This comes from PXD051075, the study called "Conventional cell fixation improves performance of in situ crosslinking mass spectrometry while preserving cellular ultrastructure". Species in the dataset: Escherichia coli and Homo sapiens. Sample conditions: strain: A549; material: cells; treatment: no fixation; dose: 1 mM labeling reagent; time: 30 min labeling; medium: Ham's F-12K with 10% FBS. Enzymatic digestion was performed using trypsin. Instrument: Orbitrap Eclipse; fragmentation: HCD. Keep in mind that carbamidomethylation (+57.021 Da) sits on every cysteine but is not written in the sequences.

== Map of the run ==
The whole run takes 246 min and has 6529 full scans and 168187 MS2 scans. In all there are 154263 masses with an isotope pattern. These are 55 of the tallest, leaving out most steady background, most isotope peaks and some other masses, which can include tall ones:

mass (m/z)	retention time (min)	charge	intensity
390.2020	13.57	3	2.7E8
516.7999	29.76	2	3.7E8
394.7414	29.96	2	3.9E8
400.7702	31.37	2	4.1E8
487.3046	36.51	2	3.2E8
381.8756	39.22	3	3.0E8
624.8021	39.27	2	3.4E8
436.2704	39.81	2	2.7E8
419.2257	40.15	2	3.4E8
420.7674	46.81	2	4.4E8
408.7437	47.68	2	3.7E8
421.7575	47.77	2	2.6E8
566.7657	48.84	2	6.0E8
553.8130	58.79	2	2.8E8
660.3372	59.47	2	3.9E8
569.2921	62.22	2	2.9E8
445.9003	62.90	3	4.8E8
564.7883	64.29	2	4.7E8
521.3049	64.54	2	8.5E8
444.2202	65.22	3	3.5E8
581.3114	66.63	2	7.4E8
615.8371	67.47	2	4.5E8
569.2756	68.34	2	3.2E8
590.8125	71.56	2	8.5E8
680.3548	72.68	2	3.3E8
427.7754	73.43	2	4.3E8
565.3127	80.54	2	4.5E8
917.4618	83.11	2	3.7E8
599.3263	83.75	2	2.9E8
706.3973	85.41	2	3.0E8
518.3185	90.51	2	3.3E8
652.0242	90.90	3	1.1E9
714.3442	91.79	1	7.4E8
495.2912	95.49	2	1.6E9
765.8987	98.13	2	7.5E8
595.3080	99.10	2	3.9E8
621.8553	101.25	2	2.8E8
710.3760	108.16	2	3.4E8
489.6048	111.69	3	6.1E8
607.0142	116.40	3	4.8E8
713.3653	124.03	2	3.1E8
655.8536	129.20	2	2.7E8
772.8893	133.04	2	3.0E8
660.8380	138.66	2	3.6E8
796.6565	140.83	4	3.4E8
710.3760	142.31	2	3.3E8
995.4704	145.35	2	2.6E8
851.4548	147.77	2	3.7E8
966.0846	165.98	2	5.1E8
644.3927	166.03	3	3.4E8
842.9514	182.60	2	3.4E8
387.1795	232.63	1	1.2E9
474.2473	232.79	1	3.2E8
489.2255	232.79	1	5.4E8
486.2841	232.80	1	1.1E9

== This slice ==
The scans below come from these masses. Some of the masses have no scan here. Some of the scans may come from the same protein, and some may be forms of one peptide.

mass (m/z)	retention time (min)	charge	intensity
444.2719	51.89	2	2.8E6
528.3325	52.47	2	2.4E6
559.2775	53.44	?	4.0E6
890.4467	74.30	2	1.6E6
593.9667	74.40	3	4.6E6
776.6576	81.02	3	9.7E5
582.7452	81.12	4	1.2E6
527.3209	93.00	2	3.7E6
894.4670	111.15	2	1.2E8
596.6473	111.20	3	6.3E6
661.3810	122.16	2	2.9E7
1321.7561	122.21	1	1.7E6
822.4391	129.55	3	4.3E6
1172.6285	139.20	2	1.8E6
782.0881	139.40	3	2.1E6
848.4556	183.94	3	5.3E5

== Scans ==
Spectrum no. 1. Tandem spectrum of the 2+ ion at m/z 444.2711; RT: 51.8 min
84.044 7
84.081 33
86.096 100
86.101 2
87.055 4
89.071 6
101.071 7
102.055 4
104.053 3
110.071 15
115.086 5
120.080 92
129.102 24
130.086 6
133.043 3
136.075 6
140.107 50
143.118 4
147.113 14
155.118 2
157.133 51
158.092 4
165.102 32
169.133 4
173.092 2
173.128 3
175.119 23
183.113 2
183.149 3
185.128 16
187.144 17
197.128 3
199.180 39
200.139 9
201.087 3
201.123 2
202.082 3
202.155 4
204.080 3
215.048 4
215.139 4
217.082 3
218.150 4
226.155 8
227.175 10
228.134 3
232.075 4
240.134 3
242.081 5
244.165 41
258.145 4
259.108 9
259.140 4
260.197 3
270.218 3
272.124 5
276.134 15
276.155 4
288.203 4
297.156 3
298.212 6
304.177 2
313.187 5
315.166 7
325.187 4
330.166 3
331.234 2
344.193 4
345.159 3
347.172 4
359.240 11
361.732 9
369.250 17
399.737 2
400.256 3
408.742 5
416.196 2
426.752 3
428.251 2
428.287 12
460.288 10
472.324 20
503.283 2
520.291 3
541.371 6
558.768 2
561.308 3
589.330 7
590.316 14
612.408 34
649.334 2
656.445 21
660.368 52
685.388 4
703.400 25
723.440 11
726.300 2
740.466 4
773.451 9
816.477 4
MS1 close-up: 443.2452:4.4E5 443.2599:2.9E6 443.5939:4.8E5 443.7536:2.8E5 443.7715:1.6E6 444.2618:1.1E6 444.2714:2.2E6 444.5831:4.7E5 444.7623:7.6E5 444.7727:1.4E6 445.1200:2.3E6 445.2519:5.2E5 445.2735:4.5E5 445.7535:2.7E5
Interpretation: FQALK(+56.03)PK, very likely, 90%
Protein: EH domain-containing protein 1 (EHD1, Q9H4M9)
Labelled peaks: Q-NH3 immonium 84.044, K-NH3 immonium 84.081, L/I immonium 86.096, Q immonium 101.071, F immonium 120.080, y1-H2O 129.102, y1-NH3 130.086, y1 147.113, y2-H2O 226.155, y2 244.165, b2-NH3 259.108, b2 276.134, int(QAL) 313.187, b3 347.172, int(ALK(+56.03)) 369.250, y3 428.287, y4 541.371, y5 612.408, y6-NH3 723.440, y6 740.466

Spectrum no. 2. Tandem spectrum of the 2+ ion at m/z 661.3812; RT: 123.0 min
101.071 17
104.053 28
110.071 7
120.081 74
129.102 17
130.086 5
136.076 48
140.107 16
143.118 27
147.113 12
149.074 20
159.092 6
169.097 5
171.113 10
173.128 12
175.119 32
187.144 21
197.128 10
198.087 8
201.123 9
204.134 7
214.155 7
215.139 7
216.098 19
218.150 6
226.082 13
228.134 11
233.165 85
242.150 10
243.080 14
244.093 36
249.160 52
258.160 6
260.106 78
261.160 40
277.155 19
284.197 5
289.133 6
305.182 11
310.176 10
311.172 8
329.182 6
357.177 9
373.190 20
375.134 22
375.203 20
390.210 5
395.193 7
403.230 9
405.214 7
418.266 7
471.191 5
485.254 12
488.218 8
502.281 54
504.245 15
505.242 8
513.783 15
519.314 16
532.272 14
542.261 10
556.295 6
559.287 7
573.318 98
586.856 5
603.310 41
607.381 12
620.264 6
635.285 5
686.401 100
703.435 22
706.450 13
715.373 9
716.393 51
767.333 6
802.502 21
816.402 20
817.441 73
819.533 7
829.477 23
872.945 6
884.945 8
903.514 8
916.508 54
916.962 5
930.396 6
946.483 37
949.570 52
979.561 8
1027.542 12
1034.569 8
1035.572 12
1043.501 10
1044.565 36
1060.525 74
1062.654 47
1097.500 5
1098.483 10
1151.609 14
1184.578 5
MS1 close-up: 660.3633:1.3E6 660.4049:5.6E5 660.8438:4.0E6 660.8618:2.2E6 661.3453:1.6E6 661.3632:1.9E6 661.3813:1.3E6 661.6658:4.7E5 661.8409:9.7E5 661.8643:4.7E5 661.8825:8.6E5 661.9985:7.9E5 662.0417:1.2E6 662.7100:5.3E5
Interpretation: MQIFVK(+56.03)TLTGK, very likely, 90%
Protein: Ubiquitin-ribosomal protein eS31 fusion protein (RPS27A, P62979) (or a close relative)
Labelled peaks: Q immonium 101.071, M immonium 104.053, F immonium 120.081, y1-H2O 129.102, y1-NH3 130.086, y1 147.113, y2 204.134, b2-NH3 243.080, b2 260.106, y3 305.182, b3 373.190, y4 418.266, y5 519.314, y10-H2O²⁺ 586.856, y6 703.435, y7 802.502, y8 949.570, y9 1062.654

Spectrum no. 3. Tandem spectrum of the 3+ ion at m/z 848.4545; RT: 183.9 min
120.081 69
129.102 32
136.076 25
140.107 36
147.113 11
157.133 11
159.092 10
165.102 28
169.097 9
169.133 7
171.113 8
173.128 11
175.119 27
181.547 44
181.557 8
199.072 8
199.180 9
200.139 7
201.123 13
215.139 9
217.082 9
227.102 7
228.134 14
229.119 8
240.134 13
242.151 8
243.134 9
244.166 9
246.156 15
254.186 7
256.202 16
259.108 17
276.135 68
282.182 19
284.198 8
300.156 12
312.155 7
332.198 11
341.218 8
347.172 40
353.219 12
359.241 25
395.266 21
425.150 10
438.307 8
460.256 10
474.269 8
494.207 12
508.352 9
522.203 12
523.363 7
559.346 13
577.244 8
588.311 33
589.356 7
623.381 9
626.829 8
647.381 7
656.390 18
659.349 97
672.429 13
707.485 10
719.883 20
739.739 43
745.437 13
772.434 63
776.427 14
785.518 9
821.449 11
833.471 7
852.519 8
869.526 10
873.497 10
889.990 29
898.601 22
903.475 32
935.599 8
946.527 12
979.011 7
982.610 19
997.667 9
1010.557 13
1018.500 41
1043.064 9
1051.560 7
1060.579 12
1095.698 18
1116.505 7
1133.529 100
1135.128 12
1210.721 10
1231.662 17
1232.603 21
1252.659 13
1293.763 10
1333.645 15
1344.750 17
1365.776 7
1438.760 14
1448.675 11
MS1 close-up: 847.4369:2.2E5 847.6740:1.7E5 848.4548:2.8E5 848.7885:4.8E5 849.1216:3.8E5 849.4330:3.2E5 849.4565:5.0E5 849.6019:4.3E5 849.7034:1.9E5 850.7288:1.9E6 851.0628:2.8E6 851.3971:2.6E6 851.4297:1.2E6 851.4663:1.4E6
Interpretation: FQALKPK(+56.03)LLDTVDDMLANDIAR, likely, 75%; alternatively FQALK(+56.03)PKLLDTVDDMLANDIAR, long shot, 15%
Too few site-determining ions to place the modification firmly.
Protein: EH domain-containing protein 1 (EHD1, Q9H4M9)
Labelled peaks (top candidate): F immonium 120.081, int(TV-CO) 173.128, y1 175.119, int(DT-H2O) 199.072, int(TV) 201.123, int(DT) 217.082, int(LD) 229.119, y2 246.156, int(PK(+56.03)-CO) 254.186, b2-NH3 259.108, b2 276.135, int(PK(+56.03)) 282.182, int(DIA) 300.156, b3 347.172, y3 359.241, int(PK(+56.03)L) 395.266, b4 460.256, y4 474.269, int(PK(+56.03)LL) 508.352, int(LKPK(+56.03)) 523.363, y5 588.311, int(PK(+56.03)LLD) 623.381, b11-H2O²⁺ 647.381, b11²⁺ 656.390, y6 659.349, y7 772.434, b7 869.526, y8 903.475, b8 982.610, y9 1018.500, b9 1095.698, y10-NH3 1116.505, y10 1133.529, b10 1210.721, y11 1232.603, b11-H2O 1293.763, y12 1333.645, y13 1448.675

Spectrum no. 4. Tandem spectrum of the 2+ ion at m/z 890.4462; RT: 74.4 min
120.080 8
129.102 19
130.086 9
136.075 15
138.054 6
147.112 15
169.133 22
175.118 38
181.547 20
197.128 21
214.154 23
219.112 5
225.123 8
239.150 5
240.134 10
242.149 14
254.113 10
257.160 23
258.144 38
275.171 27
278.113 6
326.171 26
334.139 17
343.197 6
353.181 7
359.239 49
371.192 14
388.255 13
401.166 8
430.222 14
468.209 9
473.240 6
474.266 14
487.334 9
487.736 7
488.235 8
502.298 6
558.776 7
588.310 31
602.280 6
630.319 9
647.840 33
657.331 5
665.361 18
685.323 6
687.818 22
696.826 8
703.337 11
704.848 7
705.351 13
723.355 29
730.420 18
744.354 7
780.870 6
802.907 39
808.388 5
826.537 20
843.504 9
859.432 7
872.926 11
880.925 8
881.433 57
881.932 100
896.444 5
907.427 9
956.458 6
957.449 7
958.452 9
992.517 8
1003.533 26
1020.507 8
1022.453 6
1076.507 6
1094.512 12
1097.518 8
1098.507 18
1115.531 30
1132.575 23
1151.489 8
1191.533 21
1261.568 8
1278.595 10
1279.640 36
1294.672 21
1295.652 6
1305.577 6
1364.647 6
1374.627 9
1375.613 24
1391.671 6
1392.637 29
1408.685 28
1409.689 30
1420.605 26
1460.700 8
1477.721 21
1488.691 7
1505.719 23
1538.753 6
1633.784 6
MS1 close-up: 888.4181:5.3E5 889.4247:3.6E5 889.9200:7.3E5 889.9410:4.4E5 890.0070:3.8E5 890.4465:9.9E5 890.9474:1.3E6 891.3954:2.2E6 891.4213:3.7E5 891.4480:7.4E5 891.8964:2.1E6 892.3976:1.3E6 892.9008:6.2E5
Interpretation: QLEDGRTLSDYNIQK, near certain, 99%
Protein: Ubiquitin-ribosomal protein eS31 fusion protein (RPS27A, P62979) (or a close relative)
Labelled peaks: y1-H2O 129.102, y1-NH3 130.086, Y immonium 136.075, y1 147.112, a2 214.154, b2-NH3 225.123, b2 242.149, y2-H2O 257.160, y2-NH3 258.144, y2 275.171, int(YN) 278.113, a3 343.197, b3-H2O 353.181, b3 371.192, y3 388.255, b4-H2O 468.209, y4 502.298, y11²⁺ 647.840, y5 665.361, b12-H2O²⁺ 687.818, b12²⁺ 696.826, y12²⁺ 705.351, b13-H2O²⁺ 744.354, b14-H2O²⁺ 808.388, prec-H2O²⁺ 881.433, prec-NH3²⁺ 881.932, b8-NH3 896.444, b10-H2O 1097.518, b10-NH3 1098.507, b10 1115.531, b11-NH3 1261.568, b11 1278.595, y11 1294.672, a12 1364.647, b12-H2O 1374.627, b12-NH3 1375.613, b12 1392.637, y12 1409.689, a13 1477.721, b13-NH3 1488.691, b13 1505.719, y13 1538.753, b14 1633.784

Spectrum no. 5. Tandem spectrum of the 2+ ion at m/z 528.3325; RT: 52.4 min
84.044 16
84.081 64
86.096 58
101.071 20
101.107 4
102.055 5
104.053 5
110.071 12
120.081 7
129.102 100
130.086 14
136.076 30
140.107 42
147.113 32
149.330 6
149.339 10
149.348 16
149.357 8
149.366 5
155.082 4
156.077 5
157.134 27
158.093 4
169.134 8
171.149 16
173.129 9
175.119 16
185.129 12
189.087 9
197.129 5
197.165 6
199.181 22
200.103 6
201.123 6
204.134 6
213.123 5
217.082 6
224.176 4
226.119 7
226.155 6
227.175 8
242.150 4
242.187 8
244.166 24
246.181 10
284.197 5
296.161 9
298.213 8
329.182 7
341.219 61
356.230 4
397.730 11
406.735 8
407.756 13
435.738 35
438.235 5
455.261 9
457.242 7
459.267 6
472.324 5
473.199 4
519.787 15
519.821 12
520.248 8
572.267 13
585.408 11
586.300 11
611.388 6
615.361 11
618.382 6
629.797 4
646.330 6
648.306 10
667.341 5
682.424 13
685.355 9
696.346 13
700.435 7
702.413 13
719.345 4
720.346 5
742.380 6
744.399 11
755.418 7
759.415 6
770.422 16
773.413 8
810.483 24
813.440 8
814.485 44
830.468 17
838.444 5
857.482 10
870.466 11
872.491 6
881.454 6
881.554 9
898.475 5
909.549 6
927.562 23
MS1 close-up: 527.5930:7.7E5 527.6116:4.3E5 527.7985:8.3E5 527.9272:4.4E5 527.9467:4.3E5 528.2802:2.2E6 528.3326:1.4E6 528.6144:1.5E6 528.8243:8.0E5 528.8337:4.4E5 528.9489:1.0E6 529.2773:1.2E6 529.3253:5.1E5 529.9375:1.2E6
Interpretation: KLNDLIK(+56.03)R, likely, 75%
Protein: EH domain-containing protein 1 (EHD1, Q9H4M9) (or a close relative), if the peptide is right
Labelled peaks: K-NH3 immonium 84.081, L/I immonium 86.096, a1 101.107, y1-NH3 158.093, y1 175.119, b2-H2O 224.176, b2 242.187, b3 356.230, y3 472.324, prec-NH3²⁺ 519.821, y4 585.408, y5-H2O 682.424, y5 700.435, y6 814.485, b7 881.554, y7-H2O 909.549, y7 927.562

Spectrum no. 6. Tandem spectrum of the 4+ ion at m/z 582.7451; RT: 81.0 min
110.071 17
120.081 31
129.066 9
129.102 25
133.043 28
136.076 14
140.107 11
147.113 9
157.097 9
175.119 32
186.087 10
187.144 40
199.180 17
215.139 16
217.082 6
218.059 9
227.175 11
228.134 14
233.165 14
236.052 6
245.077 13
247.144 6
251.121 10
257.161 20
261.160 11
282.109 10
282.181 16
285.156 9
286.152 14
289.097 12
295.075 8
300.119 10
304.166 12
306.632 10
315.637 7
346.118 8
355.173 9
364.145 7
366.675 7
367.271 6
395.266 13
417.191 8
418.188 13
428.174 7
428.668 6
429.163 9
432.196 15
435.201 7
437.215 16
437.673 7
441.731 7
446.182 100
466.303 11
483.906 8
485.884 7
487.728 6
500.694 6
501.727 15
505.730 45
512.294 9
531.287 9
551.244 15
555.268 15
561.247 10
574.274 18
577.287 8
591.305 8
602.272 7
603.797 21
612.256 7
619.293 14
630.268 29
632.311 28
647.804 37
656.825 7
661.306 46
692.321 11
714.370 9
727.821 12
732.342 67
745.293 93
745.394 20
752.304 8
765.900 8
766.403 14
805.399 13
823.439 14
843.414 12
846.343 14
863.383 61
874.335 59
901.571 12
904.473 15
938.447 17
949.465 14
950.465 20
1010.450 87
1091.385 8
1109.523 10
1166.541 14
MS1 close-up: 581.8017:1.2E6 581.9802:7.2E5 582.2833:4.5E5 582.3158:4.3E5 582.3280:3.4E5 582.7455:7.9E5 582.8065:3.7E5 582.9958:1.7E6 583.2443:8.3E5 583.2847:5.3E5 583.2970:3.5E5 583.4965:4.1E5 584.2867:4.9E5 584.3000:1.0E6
Interpretation: RECPSDECGAGVFMASHFDR, near certain, 99%
Protein: Ubiquitin-ribosomal protein eS31 fusion protein (RPS27A, P62979)
Labelled peaks: H immonium 110.071, F immonium 120.081, int(GA) 129.066, int(GV-CO) 129.102, C(cam) immonium 133.043, int(GV) 157.097, y1 175.119, int(GAG) 186.087, int(DE-CO) 217.082, int(CG) 218.059, int(AGV) 228.134, int(DE) 245.077, int(VF) 247.144, int(PSD-H2O) 282.109, int(GAGV) 285.156, b2 286.152, int(CGA) 289.097, int(PSD) 300.119, int(GVF) 304.166, b5-H2O²⁺ 306.632, b5²⁺ 315.637, int(CGAG) 346.118, b6-H2O²⁺ 364.145, y6²⁺ 366.675, a3 418.188, b3-H2O 428.174, b7-H2O²⁺ 428.668, int(PSDE) 429.163, y7²⁺ 432.196, y3 437.215, b7²⁺ 437.673, b3 446.182, y8²⁺ 505.730, y9²⁺ 555.268, y4 574.274, a5 602.272, b5-H2O 612.256, y11²⁺ 619.293, b5 630.268, y12²⁺ 647.804, y5 661.306, y13²⁺ 727.821, y6 732.342, b6 745.293, a7 846.343, y7 863.383, b7 874.335, y8 1010.450, b9 1091.385, y9 1109.523, y10 1166.541

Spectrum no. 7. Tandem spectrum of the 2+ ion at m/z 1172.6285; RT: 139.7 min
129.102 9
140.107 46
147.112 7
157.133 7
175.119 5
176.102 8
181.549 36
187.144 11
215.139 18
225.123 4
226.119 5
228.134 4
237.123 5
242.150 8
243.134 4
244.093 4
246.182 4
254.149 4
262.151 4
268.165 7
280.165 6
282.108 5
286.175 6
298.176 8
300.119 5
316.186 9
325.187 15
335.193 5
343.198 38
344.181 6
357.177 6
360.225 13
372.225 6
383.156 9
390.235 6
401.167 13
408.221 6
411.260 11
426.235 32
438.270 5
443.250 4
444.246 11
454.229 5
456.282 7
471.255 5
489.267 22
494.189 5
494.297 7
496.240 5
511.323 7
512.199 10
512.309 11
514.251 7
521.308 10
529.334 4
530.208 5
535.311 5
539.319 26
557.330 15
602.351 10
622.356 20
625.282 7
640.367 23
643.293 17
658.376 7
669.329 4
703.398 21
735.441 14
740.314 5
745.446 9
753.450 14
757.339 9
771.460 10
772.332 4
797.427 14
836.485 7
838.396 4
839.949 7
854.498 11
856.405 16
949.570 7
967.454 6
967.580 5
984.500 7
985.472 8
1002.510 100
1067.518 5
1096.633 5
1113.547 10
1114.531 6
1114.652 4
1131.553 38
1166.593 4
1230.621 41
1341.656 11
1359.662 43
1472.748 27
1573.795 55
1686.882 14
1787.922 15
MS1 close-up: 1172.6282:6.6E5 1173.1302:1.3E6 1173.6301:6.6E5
Interpretation: TLTGK(+56.03)TITLEVEPSDTIENVK, very likely, 90%
Protein: Ubiquitin-ribosomal protein eS31 fusion protein (RPS27A, P62979) (or a close relative)
Labelled peaks: y1-H2O 129.102, y1 147.112, a2 187.144, b2 215.139, int(LE-H2O) 225.123, int(GK(+56.03)) 242.150, int(LE) 243.134, int(EN) 244.093, y2 246.182, int(K(+56.03)T-H2O) 268.165, int(PSD-H2O) 282.108, int(K(+56.03)T) 286.175, b3-H2O 298.176, int(PSD) 300.119, b3 316.186, y3-NH3 343.198, int(TLE) 344.181, int(IEN) 357.177, y3 360.225, int(PSDT) 401.167, int(TLEV) 443.250, int(TGK(+56.03)T) 444.246, int(LTGK(+56.03)) 456.282, y4-H2O 471.255, y4 489.267, int(PSDTI) 514.251, a5 529.334, b5-H2O 539.319, b5 557.330, y5 602.351, b6-H2O 640.367, int(PSDTIE) 643.293, b6 658.376, y6 703.398, b7-H2O 753.450, b7 771.460, b8-H2O 854.498, b9-H2O 967.580, y9-H2O 984.500, y9 1002.510, b10-H2O 1096.633, y10-H2O 1113.547, y10-NH3 1114.531, y10 1131.553, y11 1230.621, y12-H2O 1341.656, y12 1359.662, y13 1472.748, y14 1573.795, y15 1686.882, y16 1787.922

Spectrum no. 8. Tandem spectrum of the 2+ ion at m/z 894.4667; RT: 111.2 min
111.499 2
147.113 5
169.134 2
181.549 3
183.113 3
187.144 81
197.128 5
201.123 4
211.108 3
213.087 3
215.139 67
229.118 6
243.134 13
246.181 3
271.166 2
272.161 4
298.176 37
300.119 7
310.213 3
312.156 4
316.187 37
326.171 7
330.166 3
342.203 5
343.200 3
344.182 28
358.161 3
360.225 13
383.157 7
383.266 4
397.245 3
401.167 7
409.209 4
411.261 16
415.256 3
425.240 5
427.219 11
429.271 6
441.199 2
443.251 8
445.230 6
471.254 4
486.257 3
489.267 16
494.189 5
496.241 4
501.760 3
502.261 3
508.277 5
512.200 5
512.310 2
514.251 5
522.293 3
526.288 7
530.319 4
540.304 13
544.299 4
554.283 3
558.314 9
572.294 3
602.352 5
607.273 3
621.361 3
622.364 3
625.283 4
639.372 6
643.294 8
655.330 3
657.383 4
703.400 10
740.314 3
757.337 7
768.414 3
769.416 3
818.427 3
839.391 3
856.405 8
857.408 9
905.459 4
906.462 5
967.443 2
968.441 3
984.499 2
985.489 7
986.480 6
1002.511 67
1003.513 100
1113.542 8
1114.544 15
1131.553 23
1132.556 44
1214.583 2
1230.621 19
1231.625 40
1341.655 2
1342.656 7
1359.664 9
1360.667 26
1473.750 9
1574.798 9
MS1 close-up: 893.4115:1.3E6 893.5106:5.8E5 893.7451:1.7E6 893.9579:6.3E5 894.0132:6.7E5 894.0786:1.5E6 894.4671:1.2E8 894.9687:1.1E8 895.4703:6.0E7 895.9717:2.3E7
Relative to scan 7, the neutral mass is about 556.32 Da lighter. Shared peaks include that scan's y3, y4, y5, y6, y9, y10, y11 and y12.
Interpretation: TITLEVEPSDTIENVK, near certain, 99%
Protein: Ubiquitin-ribosomal protein eS31 fusion protein (RPS27A, P62979) (or a close relative)
Labelled peaks: y1 147.113, a2 187.144, b2-H2O 197.128, int(EV-CO) 201.123, int(EV-H2O) 211.108, b2 215.139, int(EV) 229.118, int(LE) 243.134, y2 246.181, b3-H2O 298.176, int(PSD) 300.119, int(DTI-H2O) 312.156, b3 316.187, int(VEP) 326.171, int(DTI) 330.166, int(LEV) 342.203, y3-NH3 343.200, int(TLE) 344.182, int(EVE) 358.161, y3 360.225, int(PSDT) 401.167, b4-H2O 411.261, b4 429.271, int(TLEV) 443.251, y4-H2O 471.254, y4 489.267, y9²⁺ 501.760, y9²⁺ 13C 502.261, int(PSDTI) 514.251, a5 530.319, b5-H2O 540.304, b5 558.314, y5 602.352, b6-H2O 639.372, int(PSDTIE) 643.294, b6 657.383, y6 703.400, b7-H2O 768.414, y7 818.427, y8 905.459, y9-H2O 984.499, y9-NH3 985.489, y9 1002.511, y10-H2O 1113.542, y10 1131.553, y11 1230.621, y12-H2O 1341.655, y12 1359.664

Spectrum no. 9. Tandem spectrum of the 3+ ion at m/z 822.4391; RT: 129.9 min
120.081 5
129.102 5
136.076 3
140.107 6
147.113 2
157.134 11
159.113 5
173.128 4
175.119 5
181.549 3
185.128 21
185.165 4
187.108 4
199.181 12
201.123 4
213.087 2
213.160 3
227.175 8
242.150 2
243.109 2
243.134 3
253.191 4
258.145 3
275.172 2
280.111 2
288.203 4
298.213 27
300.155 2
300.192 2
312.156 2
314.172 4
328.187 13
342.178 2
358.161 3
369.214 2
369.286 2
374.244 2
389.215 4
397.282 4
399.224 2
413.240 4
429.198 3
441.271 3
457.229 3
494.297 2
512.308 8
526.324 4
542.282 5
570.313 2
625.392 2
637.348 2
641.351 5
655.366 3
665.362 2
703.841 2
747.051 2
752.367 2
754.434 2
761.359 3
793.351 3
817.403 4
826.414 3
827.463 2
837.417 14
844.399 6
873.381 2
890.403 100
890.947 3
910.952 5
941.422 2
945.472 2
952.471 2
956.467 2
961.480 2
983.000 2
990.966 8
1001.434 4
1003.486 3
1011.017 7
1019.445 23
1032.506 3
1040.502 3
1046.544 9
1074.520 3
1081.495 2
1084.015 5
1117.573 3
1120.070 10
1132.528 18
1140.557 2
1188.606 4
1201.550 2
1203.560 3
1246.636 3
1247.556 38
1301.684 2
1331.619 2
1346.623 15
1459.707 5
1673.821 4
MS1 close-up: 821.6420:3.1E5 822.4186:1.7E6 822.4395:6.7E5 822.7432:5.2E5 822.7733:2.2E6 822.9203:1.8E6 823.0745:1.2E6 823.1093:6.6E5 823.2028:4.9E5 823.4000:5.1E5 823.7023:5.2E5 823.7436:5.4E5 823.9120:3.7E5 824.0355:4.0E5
Interpretation: LIFAGK(+56.03)QLEDGRTLSDYNIQK, toss-up, 40%
Protein: Ubiquitin-ribosomal protein eS31 fusion protein (RPS27A, P62979) (or a close relative), if the peptide is right
Labelled peaks: F immonium 120.081, y1-H2O 129.102, Y immonium 136.076, y1 147.113, a2 199.181, b2 227.175, y2-NH3 258.145, y2 275.172, b3 374.244, y5 665.362, y19³⁺ 747.051, y13-NH3²⁺ 761.359, y14²⁺ 826.414, y17²⁺ 1011.017, y18²⁺ 1046.544, y19²⁺ 1120.070

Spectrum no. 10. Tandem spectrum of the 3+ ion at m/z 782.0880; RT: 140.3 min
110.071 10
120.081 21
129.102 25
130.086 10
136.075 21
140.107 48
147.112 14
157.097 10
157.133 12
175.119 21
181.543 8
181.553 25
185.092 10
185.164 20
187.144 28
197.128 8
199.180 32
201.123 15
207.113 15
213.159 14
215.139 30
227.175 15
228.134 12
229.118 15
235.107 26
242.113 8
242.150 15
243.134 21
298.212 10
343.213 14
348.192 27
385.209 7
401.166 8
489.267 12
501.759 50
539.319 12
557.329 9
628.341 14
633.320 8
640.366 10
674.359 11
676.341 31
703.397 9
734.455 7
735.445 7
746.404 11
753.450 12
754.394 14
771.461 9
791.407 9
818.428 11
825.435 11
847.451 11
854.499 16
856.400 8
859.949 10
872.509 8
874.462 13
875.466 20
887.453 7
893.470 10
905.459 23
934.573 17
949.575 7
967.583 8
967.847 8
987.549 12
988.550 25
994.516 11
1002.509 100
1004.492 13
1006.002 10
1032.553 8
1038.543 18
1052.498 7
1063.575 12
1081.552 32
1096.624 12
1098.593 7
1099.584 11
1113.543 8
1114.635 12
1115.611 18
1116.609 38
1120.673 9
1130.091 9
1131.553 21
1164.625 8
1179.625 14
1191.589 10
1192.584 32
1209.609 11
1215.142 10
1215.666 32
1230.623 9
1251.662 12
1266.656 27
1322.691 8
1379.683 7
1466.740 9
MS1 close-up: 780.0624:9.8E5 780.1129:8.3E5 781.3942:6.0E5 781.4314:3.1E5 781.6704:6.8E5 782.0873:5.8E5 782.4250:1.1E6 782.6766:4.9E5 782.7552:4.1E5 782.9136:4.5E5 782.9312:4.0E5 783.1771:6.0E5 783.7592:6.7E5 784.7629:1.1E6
Same neutral mass as scan 7, at another charge. Shared peaks include scan 7's b5, b7, y1, y4, y6, y9, y10 and y11.
Interpretation: TLTGK(+56.03)TITLEVEPSDTIENVK, very likely, 90%
Protein: Ubiquitin-ribosomal protein eS31 fusion protein (RPS27A, P62979) (or a close relative)
Labelled peaks: y1-H2O 129.102, y1-NH3 130.086, y1 147.112, a2 187.144, b2-H2O 197.128, b2 215.139, int(PSDT) 401.166, y4 489.267, y9²⁺ 501.759, b5-H2O 539.319, b5 557.329, b6-H2O 640.366, y6 703.397, b7-H2O 753.450, b7 771.461, y7 818.428, b8-H2O 854.499, b8 872.509, y8-H2O 887.453, y8 905.459, b9-H2O 967.583, y9 1002.509, b10-H2O 1096.624, b20²⁺ 1099.584, y10-H2O 1113.543, b10 1114.635, y10 1131.553, y11 1230.623

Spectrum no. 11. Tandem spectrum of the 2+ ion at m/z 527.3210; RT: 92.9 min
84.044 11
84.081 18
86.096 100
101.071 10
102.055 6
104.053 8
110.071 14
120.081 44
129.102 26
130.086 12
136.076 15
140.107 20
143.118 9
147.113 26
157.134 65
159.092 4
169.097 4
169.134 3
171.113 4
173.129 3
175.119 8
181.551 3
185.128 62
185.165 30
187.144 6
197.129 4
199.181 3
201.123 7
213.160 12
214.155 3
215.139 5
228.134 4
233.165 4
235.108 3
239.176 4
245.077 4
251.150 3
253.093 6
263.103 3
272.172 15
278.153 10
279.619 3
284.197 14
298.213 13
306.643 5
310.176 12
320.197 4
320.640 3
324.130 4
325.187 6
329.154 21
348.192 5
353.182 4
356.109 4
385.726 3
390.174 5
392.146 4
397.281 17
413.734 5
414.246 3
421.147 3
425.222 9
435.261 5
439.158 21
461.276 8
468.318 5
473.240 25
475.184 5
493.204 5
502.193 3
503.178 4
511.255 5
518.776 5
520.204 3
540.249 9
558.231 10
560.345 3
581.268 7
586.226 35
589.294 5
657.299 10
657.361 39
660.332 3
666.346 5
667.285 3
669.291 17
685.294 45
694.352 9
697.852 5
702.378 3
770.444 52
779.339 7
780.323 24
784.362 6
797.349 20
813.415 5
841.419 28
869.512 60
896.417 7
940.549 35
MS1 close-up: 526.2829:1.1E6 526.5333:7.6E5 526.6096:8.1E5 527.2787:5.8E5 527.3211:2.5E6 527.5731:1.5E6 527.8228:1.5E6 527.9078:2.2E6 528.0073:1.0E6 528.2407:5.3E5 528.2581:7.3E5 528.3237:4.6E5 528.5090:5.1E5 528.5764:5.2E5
Interpretation: LAVLK(+56.03)YYK, very likely, 90%
Protein: Ubiquitin-ribosomal protein eS31 fusion protein (RPS27A, P62979)
Labelled peaks: K-NH3 immonium 84.081, L/I immonium 86.096, y1-H2O 129.102, y1-NH3 130.086, Y immonium 136.076, int(AV-CO) 143.118, y1 147.113, a2 157.134, int(AV) 171.113, b2 185.128, int(VL-CO) 185.165, int(VL) 213.160, b3 284.197, int(LK(+56.03)) 298.213, y2 310.176, int(K(+56.03)Y-CO) 320.197, int(K(+56.03)Y) 348.192, y5²⁺ 385.726, b4 397.281, y6²⁺ 435.261, int(LK(+56.03)Y) 461.276, int(AVLK(+56.03)) 468.318, y3 473.240, int(K(+56.03)YY) 511.255, int(VLK(+56.03)Y) 560.345, y4 657.361, y5 770.444, y6 869.512, y7 940.549

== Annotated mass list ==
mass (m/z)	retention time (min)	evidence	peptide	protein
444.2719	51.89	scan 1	FQALK(+56.03)PK	EHD1
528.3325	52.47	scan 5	KLNDLIK(+56.03)R (uncertain)	EHD1 (or a close relative), if the peptide is right
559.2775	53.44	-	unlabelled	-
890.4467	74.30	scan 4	QLEDGRTLSDYNIQK	RPS27A (or a close relative)
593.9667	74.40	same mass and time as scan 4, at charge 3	QLEDGRTLSDYNIQK	RPS27A (or a close relative)
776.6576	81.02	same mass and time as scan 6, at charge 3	RECPSDECGAGVFMASHFDR	RPS27A
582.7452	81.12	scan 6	RECPSDECGAGVFMASHFDR	RPS27A
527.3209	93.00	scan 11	LAVLK(+56.03)YYK	RPS27A
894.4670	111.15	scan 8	TITLEVEPSDTIENVK	RPS27A (or a close relative)
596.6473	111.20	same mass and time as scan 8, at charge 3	TITLEVEPSDTIENVK	RPS27A (or a close relative)
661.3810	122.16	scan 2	MQIFVK(+56.03)TLTGK	RPS27A (or a close relative)
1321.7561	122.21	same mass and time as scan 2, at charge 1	MQIFVK(+56.03)TLTGK	RPS27A (or a close relative)
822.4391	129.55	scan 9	LIFAGK(+56.03)QLEDGRTLSDYNIQK (only a guess)	RPS27A (or a close relative), if the peptide is right
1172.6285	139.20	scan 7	TLTGK(+56.03)TITLEVEPSDTIENVK	RPS27A (or a close relative)
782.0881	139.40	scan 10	TLTGK(+56.03)TITLEVEPSDTIENVK	RPS27A (or a close relative)
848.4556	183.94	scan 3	FQALKPK(+56.03)LLDTVDDMLANDIAR (site uncertain)	EHD1

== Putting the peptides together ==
- Scans 1 and 3: 2 peptides of EH domain-containing protein 1 (EHD1, Q9H4M9). These scans cover residues 371-392 of its 534 residues. Scan 5 may belong here too.
- Scans 2, 4, 6, 7, 8, 10 and 11: 6 peptides of Ubiquitin-ribosomal protein eS31 fusion protein (RPS27A, P62979). These scans cover residues 1-27, 49-63, 100-107 and 119-138 of its 156 residues. 4 of the peptides could also come from a close relative. Scan 9 may belong here too.